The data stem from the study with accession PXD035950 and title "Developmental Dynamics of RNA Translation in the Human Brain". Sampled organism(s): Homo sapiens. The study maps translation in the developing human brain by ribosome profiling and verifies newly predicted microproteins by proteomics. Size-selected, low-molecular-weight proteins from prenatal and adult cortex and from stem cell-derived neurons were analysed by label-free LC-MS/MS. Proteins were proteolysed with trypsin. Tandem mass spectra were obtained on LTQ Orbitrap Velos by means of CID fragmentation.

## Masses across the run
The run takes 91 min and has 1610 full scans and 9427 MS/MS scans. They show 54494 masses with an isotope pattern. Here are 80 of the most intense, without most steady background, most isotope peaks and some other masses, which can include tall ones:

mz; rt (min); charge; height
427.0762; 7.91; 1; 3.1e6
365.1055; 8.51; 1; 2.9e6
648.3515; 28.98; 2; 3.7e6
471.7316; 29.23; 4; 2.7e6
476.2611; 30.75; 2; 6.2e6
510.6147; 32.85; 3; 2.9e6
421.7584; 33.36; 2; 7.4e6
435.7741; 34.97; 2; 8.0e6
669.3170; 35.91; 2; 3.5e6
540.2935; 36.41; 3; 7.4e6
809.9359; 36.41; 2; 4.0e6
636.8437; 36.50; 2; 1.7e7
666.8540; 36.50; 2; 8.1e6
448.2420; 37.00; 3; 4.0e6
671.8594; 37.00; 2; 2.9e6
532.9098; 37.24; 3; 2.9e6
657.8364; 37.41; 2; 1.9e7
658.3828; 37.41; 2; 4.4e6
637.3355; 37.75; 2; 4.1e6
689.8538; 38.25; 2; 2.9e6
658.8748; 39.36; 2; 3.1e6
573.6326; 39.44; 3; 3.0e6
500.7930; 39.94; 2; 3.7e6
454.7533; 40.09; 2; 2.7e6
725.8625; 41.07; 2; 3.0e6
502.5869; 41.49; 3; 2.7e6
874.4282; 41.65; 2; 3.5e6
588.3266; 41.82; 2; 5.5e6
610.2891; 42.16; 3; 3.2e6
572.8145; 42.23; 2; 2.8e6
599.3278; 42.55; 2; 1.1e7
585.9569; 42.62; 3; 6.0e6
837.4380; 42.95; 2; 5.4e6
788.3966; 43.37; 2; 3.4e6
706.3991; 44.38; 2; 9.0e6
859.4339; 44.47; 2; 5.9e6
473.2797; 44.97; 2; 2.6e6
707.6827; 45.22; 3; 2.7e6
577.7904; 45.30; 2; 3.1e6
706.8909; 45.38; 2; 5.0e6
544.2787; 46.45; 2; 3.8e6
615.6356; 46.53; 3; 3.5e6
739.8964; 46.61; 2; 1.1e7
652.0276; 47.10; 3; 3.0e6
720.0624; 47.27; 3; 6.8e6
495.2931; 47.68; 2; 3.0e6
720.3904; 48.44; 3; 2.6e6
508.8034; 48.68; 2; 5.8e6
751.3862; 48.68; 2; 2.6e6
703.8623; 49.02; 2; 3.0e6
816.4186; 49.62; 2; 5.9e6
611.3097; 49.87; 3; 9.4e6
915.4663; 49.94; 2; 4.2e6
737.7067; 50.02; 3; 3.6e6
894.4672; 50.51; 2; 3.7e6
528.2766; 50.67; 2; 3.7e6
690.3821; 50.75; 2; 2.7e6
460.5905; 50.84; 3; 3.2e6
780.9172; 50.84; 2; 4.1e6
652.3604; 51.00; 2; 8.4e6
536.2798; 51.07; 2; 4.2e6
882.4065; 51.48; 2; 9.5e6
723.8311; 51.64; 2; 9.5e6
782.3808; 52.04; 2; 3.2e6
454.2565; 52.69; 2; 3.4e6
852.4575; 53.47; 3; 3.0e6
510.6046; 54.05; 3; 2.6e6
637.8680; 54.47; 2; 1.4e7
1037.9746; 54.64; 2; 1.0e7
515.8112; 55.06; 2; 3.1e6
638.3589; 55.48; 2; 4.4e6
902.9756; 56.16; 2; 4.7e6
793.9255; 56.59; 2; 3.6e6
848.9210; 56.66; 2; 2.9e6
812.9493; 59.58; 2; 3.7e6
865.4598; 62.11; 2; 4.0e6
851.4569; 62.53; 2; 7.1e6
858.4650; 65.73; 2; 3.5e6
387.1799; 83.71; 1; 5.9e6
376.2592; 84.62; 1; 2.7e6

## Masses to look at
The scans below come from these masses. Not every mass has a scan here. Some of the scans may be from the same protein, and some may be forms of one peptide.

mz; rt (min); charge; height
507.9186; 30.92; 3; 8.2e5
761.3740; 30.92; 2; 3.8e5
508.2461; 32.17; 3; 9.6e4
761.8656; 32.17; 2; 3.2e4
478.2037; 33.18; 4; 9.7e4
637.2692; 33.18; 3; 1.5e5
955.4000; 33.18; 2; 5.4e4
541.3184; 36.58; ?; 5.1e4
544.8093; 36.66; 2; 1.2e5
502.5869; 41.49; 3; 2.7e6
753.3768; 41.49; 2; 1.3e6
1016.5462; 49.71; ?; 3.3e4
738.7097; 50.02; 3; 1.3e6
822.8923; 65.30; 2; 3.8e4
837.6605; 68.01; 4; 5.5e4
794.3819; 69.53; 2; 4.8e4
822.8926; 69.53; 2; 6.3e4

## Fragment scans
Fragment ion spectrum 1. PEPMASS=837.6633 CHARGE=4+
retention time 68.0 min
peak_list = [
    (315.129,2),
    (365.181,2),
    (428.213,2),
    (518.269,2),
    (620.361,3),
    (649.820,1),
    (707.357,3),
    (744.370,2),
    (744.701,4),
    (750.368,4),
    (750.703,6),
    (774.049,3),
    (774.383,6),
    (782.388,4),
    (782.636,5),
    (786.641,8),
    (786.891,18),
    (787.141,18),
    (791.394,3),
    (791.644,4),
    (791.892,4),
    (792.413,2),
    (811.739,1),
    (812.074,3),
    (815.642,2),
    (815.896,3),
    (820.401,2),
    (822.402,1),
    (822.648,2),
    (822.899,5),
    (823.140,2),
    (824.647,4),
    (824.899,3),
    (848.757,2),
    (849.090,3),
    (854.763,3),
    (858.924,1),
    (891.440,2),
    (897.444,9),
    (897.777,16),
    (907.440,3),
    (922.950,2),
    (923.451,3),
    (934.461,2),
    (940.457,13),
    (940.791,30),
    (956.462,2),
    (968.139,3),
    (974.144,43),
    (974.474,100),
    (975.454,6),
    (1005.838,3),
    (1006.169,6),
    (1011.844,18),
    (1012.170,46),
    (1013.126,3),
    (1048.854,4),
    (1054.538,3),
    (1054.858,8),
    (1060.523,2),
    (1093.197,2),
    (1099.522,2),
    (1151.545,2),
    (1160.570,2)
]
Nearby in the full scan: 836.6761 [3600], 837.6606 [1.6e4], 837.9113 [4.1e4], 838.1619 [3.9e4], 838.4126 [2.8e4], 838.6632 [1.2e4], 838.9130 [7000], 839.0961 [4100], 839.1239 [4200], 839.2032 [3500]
Ranked matches: {"ADQLTEEQIAEFKEAFSLFDKDGDGTITTK": 0.99}
Protein: Calmodulin-1 (CALM1, P0DP23)
Fragment assignments: 620.361 is y6, 792.413 is y8, 907.440 is y9, 518.269 is y10 2+, 822.899 is y15 2+, 922.950 is y17 2+, 1060.523 is y19 2+, 707.357 is y19 3+, 750.368 is y20 3+, 1160.570 is y21 2+, 774.049 is y21 3+, 811.739 is y22 3+, 897.444 is y24 3+, 940.457 is y25 3+, 974.144 is y26 3+, 1011.844 is y27 3+, 315.129 is b3, 428.213 is b4, 1099.522 is b10, 750.703 is y20 3+ iso1, 774.383 is y21 3+ iso1, 812.074 is y22 3+ iso1, 897.777 is y24 3+ iso1, 923.451 is y17 2+ iso1, 940.791 is y25 3+ iso1, 974.474 is y26 3+ iso1, 1012.170 is y27 3+ iso1

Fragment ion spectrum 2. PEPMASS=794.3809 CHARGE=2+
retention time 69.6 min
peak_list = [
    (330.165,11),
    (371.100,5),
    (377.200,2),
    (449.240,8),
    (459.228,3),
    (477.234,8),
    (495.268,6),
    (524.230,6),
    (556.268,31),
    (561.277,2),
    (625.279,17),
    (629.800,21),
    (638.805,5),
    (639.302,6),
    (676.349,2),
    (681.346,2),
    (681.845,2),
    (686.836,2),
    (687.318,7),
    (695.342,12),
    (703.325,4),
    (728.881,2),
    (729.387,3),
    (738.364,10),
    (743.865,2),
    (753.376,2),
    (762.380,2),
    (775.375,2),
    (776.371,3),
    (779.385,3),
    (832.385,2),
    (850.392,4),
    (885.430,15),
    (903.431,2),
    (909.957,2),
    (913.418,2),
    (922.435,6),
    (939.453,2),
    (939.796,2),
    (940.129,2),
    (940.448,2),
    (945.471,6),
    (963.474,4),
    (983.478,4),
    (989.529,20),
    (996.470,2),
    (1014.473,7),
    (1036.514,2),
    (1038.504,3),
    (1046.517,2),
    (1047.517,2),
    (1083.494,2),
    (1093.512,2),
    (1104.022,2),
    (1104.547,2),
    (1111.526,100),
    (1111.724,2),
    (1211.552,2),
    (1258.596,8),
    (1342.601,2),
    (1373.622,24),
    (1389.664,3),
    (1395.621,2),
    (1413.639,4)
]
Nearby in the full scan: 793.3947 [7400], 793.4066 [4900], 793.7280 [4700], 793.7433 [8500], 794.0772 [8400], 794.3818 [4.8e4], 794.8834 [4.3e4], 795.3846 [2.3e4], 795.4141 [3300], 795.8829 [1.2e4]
Ranked matches: {"TIDFPEFLTM(ox)MAR": 0.85, "TIDFPEFLTMM(ox)AR": 0.15}
Too few site-determining ions to place the modification firmly.
Protein: Calmodulin-1 (CALM1, P0DP23)
Fragment assignments (best match): 377.200 is y3, 524.230 is y4, 625.279 is y5, 738.364 is y6, 885.430 is y7, 1014.473 is y8, 1111.526 is y9, 556.268 is y9 2+, 1258.596 is y10, 629.800 is y10 2+, 1373.622 is y11, 687.318 is y11 2+, 743.865 is y12 2+, 330.165 is b3, 477.234 is b4, 703.325 is b6, 850.392 is b7, 963.474 is b8, 1211.552 is b10, 1342.601 is b11, 1413.639 is b12, 561.277 is y5-CH4SO, 996.470 is y8-H2O, 1093.512 is y9-H2O, 459.228 is b4-H2O, 832.385 is b7-H2O, 945.471 is b8-H2O, 1046.517 is b9-H2O, 1395.621 is b12-H2O, 449.240 is a4, 762.380 is p-CH4SO 2+, 1047.517 is b9-H2O iso1

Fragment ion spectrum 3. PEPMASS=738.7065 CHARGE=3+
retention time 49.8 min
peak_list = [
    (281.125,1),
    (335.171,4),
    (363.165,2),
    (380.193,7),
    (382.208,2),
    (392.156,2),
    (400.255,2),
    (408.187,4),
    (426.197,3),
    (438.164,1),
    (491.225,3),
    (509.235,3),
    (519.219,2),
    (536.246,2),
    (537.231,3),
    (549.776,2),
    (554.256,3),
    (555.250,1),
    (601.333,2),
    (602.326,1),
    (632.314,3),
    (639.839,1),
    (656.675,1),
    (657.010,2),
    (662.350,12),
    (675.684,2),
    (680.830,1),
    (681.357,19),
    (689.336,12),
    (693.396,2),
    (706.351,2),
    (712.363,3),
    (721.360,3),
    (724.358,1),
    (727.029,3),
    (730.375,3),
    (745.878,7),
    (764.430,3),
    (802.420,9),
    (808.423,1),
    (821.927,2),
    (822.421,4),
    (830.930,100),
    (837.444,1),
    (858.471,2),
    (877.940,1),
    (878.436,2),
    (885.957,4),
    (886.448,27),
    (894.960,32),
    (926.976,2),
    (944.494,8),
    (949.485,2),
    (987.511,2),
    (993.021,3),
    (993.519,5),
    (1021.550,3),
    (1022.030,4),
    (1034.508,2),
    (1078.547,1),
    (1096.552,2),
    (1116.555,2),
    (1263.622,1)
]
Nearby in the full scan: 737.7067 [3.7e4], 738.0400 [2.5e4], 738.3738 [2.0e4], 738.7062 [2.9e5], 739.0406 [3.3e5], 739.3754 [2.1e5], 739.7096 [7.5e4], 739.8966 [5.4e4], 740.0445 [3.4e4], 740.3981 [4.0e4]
Ranked matches: {"GDGPVQGIINFEQ(deam)KESNGPVK": 0.99}
Protein: Superoxide dismutase [Cu-Zn] (SOD1, P00441)
Fragment assignments: 400.255 is y4, 601.333 is y6, 730.375 is y7, 858.471 is y8, 987.511 is y9, 1116.555 is y10, 1263.622 is y11, 632.314 is y11 2+, 689.336 is y12 2+, 745.878 is y13 2+, 802.420 is y14 2+, 830.930 is y15 2+, 894.960 is y16 2+, 944.494 is y17 2+, 993.021 is y18 2+, 662.350 is y18 3+, 681.357 is y19 3+, 426.197 is b5, 554.256 is b6, 724.358 is b8, 837.444 is b9, 1034.508 is b20 2+, 712.363 is y7-H2O, 549.776 is y10-H2O 2+, 680.830 is y12-NH3 2+, 821.927 is y15-H2O 2+, 822.421 is y15-NH3 2+, 885.957 is y16-H2O 2+, 886.448 is y16-NH3 2+, 408.187 is b5-H2O, 536.246 is b6-H2O, 537.231 is b6-NH3, 706.351 is b8-H2O, 382.208 is internal GPVQ, 993.519 is y18 2+ iso1

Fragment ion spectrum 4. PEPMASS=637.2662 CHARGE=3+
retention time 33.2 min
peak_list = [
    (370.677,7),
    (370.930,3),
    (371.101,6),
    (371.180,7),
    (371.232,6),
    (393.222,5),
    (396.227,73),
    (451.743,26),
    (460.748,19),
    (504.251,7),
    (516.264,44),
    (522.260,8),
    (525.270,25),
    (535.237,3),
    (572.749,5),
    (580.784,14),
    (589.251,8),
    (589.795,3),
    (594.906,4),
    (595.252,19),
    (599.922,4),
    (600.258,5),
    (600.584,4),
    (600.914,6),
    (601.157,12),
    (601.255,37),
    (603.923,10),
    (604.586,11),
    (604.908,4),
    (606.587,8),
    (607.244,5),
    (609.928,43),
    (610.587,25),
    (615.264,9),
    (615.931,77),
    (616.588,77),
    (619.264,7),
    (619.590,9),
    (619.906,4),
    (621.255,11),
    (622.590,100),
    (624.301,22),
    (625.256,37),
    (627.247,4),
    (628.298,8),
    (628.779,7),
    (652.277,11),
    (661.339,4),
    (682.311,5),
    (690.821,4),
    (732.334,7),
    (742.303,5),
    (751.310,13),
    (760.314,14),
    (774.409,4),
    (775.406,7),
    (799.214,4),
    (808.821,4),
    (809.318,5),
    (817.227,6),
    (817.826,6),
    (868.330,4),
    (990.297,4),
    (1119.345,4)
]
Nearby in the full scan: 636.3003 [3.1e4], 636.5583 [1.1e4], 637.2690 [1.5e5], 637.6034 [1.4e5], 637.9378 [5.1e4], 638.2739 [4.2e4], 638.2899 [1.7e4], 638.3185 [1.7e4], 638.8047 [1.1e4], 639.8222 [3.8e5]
Ranked matches: {"M(ox)KDTDSEEEIREAFR and a calcium ion in place of two protons (+37.947 Da), position not fixed by the fragments": 0.90}
Protein: Calmodulin-1 (CALM1, P0DP23)
Fragment assignments: 393.222 is y3, 522.260 is y4, 396.227 is y6 2+, 460.748 is y7 2+, 525.270 is y8 2+, 652.277 is y10 2+, 760.314 is y12 2+, 817.826 is y13 2+, 607.244 is b5, 990.297 is b8, 1119.345 is b9, 868.330 is b14 2+, 504.251 is y4-H2O, 661.339 is y5-NH3, 774.409 is y6-NH3, 451.743 is y7-H2O 2+, 516.264 is y8-H2O 2+, 600.258 is y9-NH3 2+, 751.310 is y12-H2O 2+, 808.821 is y13-H2O 2+, 809.318 is y13-NH3 2+, 615.931 is p-CH4SO 3+

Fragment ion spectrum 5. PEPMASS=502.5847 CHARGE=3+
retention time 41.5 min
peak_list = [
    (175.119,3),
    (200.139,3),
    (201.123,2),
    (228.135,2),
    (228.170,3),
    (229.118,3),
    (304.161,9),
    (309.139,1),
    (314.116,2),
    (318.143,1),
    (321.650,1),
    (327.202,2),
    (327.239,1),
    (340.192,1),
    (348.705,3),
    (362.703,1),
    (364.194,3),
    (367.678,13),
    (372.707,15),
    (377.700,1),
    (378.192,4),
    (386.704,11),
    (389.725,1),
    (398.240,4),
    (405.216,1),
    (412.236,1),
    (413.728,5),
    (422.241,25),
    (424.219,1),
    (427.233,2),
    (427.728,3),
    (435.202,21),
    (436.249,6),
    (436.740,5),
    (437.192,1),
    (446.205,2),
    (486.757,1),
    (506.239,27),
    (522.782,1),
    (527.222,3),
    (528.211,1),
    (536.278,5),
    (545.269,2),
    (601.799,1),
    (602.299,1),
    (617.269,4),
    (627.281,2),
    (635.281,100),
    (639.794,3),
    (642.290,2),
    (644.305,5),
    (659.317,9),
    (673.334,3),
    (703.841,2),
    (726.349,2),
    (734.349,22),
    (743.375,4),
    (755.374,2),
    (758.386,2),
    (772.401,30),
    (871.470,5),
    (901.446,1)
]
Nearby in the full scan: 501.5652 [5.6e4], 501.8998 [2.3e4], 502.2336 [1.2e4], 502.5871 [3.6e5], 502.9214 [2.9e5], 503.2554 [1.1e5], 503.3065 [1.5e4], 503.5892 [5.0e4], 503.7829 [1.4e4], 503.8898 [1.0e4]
Ranked matches: {"VKEGMNIVEAMER": 0.99}
Protein: Peptidyl-prolyl cis-trans isomerase A (PPIA, P62937)
Fragment assignments: 175.119 is y1, 304.161 is y2, 435.202 is y3, 506.239 is y4, 635.281 is y5, 318.143 is y5 2+, 734.349 is y6, 367.678 is y6 2+, 424.219 is y7 2+, 639.794 is y11 2+, 703.841 is y12 2+, 228.170 is b2, 545.269 is b5, 659.317 is b6, 772.401 is b7, 386.704 is b7 2+, 871.470 is b8, 536.278 is b10 2+, 601.799 is b11 2+, 617.269 is y5-H2O, 309.139 is y5-H2O 2+, 642.290 is b6-NH3, 321.650 is b6-NH3 2+, 755.374 is b7-NH3, 377.700 is b7-H2O 2+, 378.192 is b7-NH3 2+, 427.233 is b8-H2O 2+, 427.728 is b8-NH3 2+, 200.139 is internal NI-CO, 201.123 is internal VE-CO, 228.135 is internal NI, 229.118 is internal VE, 327.202 is internal NIV, 446.205 is internal KEGM, 602.299 is b11 2+ iso1

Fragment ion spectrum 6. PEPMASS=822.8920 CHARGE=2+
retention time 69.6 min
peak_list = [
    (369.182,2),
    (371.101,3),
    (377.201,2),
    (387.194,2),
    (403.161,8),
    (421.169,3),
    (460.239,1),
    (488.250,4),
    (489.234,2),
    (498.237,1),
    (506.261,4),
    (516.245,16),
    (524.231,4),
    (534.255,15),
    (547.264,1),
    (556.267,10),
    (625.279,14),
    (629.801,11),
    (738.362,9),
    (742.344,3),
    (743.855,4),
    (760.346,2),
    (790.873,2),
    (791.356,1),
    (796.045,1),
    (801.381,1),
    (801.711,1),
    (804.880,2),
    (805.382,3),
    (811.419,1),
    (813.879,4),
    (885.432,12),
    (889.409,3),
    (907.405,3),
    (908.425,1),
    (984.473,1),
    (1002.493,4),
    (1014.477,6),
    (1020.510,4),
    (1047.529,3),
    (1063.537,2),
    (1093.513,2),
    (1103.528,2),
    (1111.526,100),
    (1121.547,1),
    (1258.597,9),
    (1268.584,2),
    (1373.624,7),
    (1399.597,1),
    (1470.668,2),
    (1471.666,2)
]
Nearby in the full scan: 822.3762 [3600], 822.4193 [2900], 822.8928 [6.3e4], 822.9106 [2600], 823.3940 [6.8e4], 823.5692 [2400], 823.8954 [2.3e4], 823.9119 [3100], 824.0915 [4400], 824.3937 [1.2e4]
Against scan 2, the neutral mass is about 57.02 Da heavier. The two peak together, so the shorter may have broken off the longer in the ion source. The peaks in common include scan 2's y7, y8, y9, y9 2+, y10, y10 2+, y11 and y12 2+. Shifted by that mass: that scan's b4 to 534.255 (b5 here), b6 to 760.346 (b7 here), b8 to 1020.510 (b9 here), b10 to 1268.584 (b11 here), b12 to 1470.668 (b13 here).
Ranked matches: {"GTIDFPEFLTM(ox)MAR": 0.90, "GTIDFPEFLTMM(ox)AR": 0.10}
Too few site-determining ions to place the modification firmly.
Protein: Calmodulin-1 (CALM1, P0DP23)
Fragment assignments (best match): 524.231 is y4, 625.279 is y5, 738.362 is y6, 885.432 is y7, 1014.477 is y8, 1111.526 is y9, 556.267 is y9 2+, 1258.597 is y10, 629.801 is y10 2+, 1373.624 is y11, 743.855 is y12 2+, 534.255 is b5, 760.346 is b7, 1020.510 is b9, 1121.547 is b10, 1268.584 is b11, 1470.668 is b13, 1047.529 is y9-CH4SO, 1093.513 is y9-H2O, 547.264 is y9-H2O 2+, 516.245 is b5-H2O, 742.344 is b7-H2O, 889.409 is b8-H2O, 1002.493 is b9-H2O, 506.261 is a5, 813.879 is p-H2O 2+, 1471.666 is b13 iso1

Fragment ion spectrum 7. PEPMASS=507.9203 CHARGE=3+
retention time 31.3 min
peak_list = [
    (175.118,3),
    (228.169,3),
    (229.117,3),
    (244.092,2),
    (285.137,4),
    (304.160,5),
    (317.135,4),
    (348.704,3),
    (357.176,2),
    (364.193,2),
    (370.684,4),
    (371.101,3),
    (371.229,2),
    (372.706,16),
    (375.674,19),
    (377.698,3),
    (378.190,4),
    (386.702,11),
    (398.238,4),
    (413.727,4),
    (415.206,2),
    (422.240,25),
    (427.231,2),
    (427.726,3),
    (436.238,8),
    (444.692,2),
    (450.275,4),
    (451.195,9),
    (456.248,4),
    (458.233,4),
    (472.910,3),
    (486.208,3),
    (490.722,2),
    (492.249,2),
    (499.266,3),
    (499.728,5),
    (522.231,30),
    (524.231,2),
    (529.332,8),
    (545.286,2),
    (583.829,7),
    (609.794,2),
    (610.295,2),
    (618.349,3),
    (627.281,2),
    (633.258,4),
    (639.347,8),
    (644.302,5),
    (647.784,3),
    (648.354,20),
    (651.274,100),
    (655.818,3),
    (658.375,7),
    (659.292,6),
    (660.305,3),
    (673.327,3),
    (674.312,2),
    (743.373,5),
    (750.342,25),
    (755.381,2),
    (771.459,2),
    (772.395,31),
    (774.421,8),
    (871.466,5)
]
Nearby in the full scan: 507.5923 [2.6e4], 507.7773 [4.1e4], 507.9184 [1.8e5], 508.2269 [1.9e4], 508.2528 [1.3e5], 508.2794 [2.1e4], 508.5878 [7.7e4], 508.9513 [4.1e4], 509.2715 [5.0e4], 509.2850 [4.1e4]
Relative to scan 5, this peptide measures about 16.01 Da heavier. Recurring here: scan 5's b2, b7, b7 2+, b8, y1 and y2. Shifted by that mass, divided by the ion's charge: scan 5's b11 2+ to 609.794, y5 to 651.274, y6 to 750.342, y6 2+ to 375.674, y11 2+ to 647.784.
Ranked matches: {"VKEGMNIVEAM(ox)ER": 0.99}
Protein: Peptidyl-prolyl cis-trans isomerase A (PPIA, P62937)
Fragment assignments: 175.118 is y1, 304.160 is y2, 451.195 is y3, 522.231 is y4, 651.274 is y5, 750.342 is y6, 375.674 is y6 2+, 647.784 is y11 2+, 228.169 is b2, 772.395 is b7, 386.702 is b7 2+, 871.466 is b8, 436.238 is b8 2+, 609.794 is b11 2+, 674.312 is b12 2+, 458.233 is y4-CH4SO, 633.258 is y5-H2O, 317.135 is y5-H2O 2+, 377.698 is b7-H2O 2+, 378.190 is b7-NH3 2+, 427.231 is b8-H2O 2+, 427.726 is b8-NH3 2+, 492.249 is b9-NH3 2+, 229.117 is internal VE, 610.295 is b11 2+ iso1

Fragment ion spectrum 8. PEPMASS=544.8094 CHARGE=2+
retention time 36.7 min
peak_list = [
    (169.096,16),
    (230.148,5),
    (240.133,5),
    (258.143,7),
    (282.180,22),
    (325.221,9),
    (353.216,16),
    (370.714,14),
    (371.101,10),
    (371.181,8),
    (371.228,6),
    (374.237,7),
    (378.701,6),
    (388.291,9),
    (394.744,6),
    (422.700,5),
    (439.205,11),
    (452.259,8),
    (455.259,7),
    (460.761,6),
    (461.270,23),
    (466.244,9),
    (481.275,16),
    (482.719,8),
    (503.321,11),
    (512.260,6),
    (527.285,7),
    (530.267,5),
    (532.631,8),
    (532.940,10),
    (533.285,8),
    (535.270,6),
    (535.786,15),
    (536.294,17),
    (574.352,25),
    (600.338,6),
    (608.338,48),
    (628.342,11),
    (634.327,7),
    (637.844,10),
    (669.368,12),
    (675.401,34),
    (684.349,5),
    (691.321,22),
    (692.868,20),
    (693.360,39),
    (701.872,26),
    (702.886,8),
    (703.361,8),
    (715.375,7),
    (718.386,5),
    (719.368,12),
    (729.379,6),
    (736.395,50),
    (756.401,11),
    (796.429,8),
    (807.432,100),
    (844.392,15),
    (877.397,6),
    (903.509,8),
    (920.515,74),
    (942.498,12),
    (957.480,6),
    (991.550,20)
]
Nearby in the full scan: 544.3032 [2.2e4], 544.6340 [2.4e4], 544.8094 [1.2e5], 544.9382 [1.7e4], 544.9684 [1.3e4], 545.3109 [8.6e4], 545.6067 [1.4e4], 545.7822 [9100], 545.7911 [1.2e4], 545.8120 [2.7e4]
Ranked matches: {"PAIAQFSVQK": 0.99}
Protein: Heat shock 70 kDa protein 4 (HSPA4, P34932)
Fragment assignments: 374.237 is y3, 461.270 is y4, 608.338 is y5, 736.395 is y6, 807.432 is y7, 920.515 is y8, 460.761 is y8 2+, 991.550 is y9, 169.096 is b2, 282.180 is b3, 353.216 is b4, 481.275 is b5, 628.342 is b6, 715.375 is b7, 942.498 is b9, 258.143 is y2-NH3, 718.386 is y6-H2O, 719.368 is y6-NH3, 796.429 is b8-H2O, 325.221 is a4, 536.294 is p-NH3 2+

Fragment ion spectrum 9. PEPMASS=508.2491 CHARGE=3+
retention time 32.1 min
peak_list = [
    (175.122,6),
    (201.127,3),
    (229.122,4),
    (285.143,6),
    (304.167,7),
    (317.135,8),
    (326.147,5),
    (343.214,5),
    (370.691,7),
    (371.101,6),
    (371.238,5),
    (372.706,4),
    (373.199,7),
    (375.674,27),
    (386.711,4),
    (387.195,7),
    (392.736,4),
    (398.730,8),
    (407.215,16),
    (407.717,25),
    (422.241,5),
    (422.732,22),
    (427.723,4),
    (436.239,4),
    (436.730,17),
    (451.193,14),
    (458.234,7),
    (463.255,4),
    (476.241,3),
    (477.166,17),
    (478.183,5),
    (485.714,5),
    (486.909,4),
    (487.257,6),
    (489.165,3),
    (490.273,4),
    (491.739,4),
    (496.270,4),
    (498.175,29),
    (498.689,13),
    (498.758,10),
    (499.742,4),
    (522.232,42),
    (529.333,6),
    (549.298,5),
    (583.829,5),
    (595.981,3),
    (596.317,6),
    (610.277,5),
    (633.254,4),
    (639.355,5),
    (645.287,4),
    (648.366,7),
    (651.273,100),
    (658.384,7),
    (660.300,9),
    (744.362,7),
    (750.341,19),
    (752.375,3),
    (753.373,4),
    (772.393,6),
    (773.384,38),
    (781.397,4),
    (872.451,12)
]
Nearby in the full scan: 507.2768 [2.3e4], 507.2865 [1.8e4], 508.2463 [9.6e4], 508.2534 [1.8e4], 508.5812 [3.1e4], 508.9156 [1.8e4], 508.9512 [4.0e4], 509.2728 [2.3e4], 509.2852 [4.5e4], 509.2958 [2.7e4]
Compared with scan 7, this peptide measures about 0.99 Da heavier. Recurring here: scan 7's y3, y4, y5, y6 and y6 2+. Shifted by that mass, divided by the ion's charge: scan 7's b7 to 773.384, b7 2+ to 387.195, b8 to 872.451, b8 2+ to 436.730.
Ranked matches: {"VKEGMN(deam)IVEAM(ox)ER": 0.90}
Protein: Peptidyl-prolyl cis-trans isomerase A (PPIA, P62937)
Fragment assignments: 451.193 is y3, 522.232 is y4, 651.273 is y5, 750.341 is y6, 375.674 is y6 2+, 660.300 is b6, 773.384 is b7, 387.195 is b7 2+, 872.451 is b8, 436.730 is b8 2+, 458.234 is y4-CH4SO, 317.135 is y5-H2O 2+, 427.723 is b8-H2O 2+, 486.909 is p-CH4SO 3+, 477.166 is internal EAM(ox)E

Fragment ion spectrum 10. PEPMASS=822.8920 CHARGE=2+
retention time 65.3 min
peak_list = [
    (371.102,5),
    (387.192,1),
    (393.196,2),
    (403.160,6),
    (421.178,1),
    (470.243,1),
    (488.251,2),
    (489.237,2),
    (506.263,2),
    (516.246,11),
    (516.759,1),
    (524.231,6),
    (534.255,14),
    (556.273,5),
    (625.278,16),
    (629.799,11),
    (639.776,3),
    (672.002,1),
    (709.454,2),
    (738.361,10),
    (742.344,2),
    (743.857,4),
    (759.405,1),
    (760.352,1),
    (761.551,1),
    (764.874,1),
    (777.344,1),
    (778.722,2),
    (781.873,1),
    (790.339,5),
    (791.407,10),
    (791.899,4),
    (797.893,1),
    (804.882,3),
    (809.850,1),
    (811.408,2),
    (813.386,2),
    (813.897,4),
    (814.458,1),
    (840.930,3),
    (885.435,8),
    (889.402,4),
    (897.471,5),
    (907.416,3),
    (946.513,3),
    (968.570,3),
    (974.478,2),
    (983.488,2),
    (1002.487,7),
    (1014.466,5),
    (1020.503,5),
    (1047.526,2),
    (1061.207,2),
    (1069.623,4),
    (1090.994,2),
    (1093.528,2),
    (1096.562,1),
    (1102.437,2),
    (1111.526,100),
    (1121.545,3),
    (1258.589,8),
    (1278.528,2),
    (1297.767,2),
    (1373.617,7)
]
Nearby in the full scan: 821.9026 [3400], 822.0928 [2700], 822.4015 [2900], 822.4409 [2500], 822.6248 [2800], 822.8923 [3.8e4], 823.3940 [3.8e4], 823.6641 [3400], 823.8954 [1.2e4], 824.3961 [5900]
The same precursor as scan 6, but 4 min earlier. A modification may sit on another residue here, which would move the fragments between the two sites. Shared peaks include scan 6's y7, y8, y9, y9 2+, y10, y10 2+, y11 and y12 2+.
Ranked matches: {"GTIDFPEFLTMM(ox)AR": 0.85, "GTIDFPEFLTM(ox)MAR": 0.15}
Too few site-determining ions to place the modification firmly.
Protein: Calmodulin-1 (CALM1, P0DP23)
Fragment assignments (best match): 393.196 is y3, 524.231 is y4, 625.278 is y5, 738.361 is y6, 885.435 is y7, 1014.466 is y8, 1111.526 is y9, 556.273 is y9 2+, 1258.589 is y10, 629.799 is y10 2+, 1373.617 is y11, 743.857 is y12 2+, 387.192 is b4, 534.255 is b5, 760.352 is b7, 907.416 is b8, 1020.503 is b9, 1121.545 is b10, 1047.526 is y9-CH4SO, 1093.528 is y9-H2O, 516.246 is b5-H2O, 742.344 is b7-H2O, 889.402 is b8-H2O, 1002.487 is b9-H2O, 506.263 is a5, 813.897 is p-H2O 2+

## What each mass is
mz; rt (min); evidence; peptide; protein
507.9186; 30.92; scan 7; VKEGMNIVEAM(ox)ER; PPIA
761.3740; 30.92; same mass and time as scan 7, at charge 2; VKEGMNIVEAM(ox)ER; PPIA
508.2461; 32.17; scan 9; VKEGMN(deam)IVEAM(ox)ER; PPIA
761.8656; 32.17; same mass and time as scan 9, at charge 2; VKEGMN(deam)IVEAM(ox)ER; PPIA
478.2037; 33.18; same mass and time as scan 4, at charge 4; M(ox)KDTDSEEEIREAFR with a calcium ion in place of two protons (+37.947 Da) (unlocalised); CALM1
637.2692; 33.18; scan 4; M(ox)KDTDSEEEIREAFR, carrying a calcium ion in place of two protons (+37.947 Da) at an undetermined site; CALM1
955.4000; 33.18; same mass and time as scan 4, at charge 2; M(ox)KDTDSEEEIREAFR with a calcium ion in place of two protons (+37.947 Da) (unlocalised); CALM1
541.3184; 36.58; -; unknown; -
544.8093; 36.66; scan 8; PAIAQFSVQK; HSPA4
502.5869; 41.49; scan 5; VKEGMNIVEAMER; PPIA
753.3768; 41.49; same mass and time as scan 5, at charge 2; VKEGMNIVEAMER; PPIA
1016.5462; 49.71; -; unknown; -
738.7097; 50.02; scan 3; GDGPVQGIINFEQ(deam)KESNGPVK; SOD1
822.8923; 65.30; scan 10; GTIDFPEFLTMM(ox)AR (site uncertain); CALM1
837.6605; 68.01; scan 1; ADQLTEEQIAEFKEAFSLFDKDGDGTITTK; CALM1
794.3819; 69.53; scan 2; TIDFPEFLTM(ox)MAR (site uncertain); CALM1
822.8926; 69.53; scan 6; GTIDFPEFLTM(ox)MAR (site uncertain); CALM1

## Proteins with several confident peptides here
- Scans 1, 2, 4, 6 and 10: 4 peptides of Calmodulin-1 (CALM1, P0DP23). These scans cover residues 2-31, 62-75 and 77-91 of its 149 residues.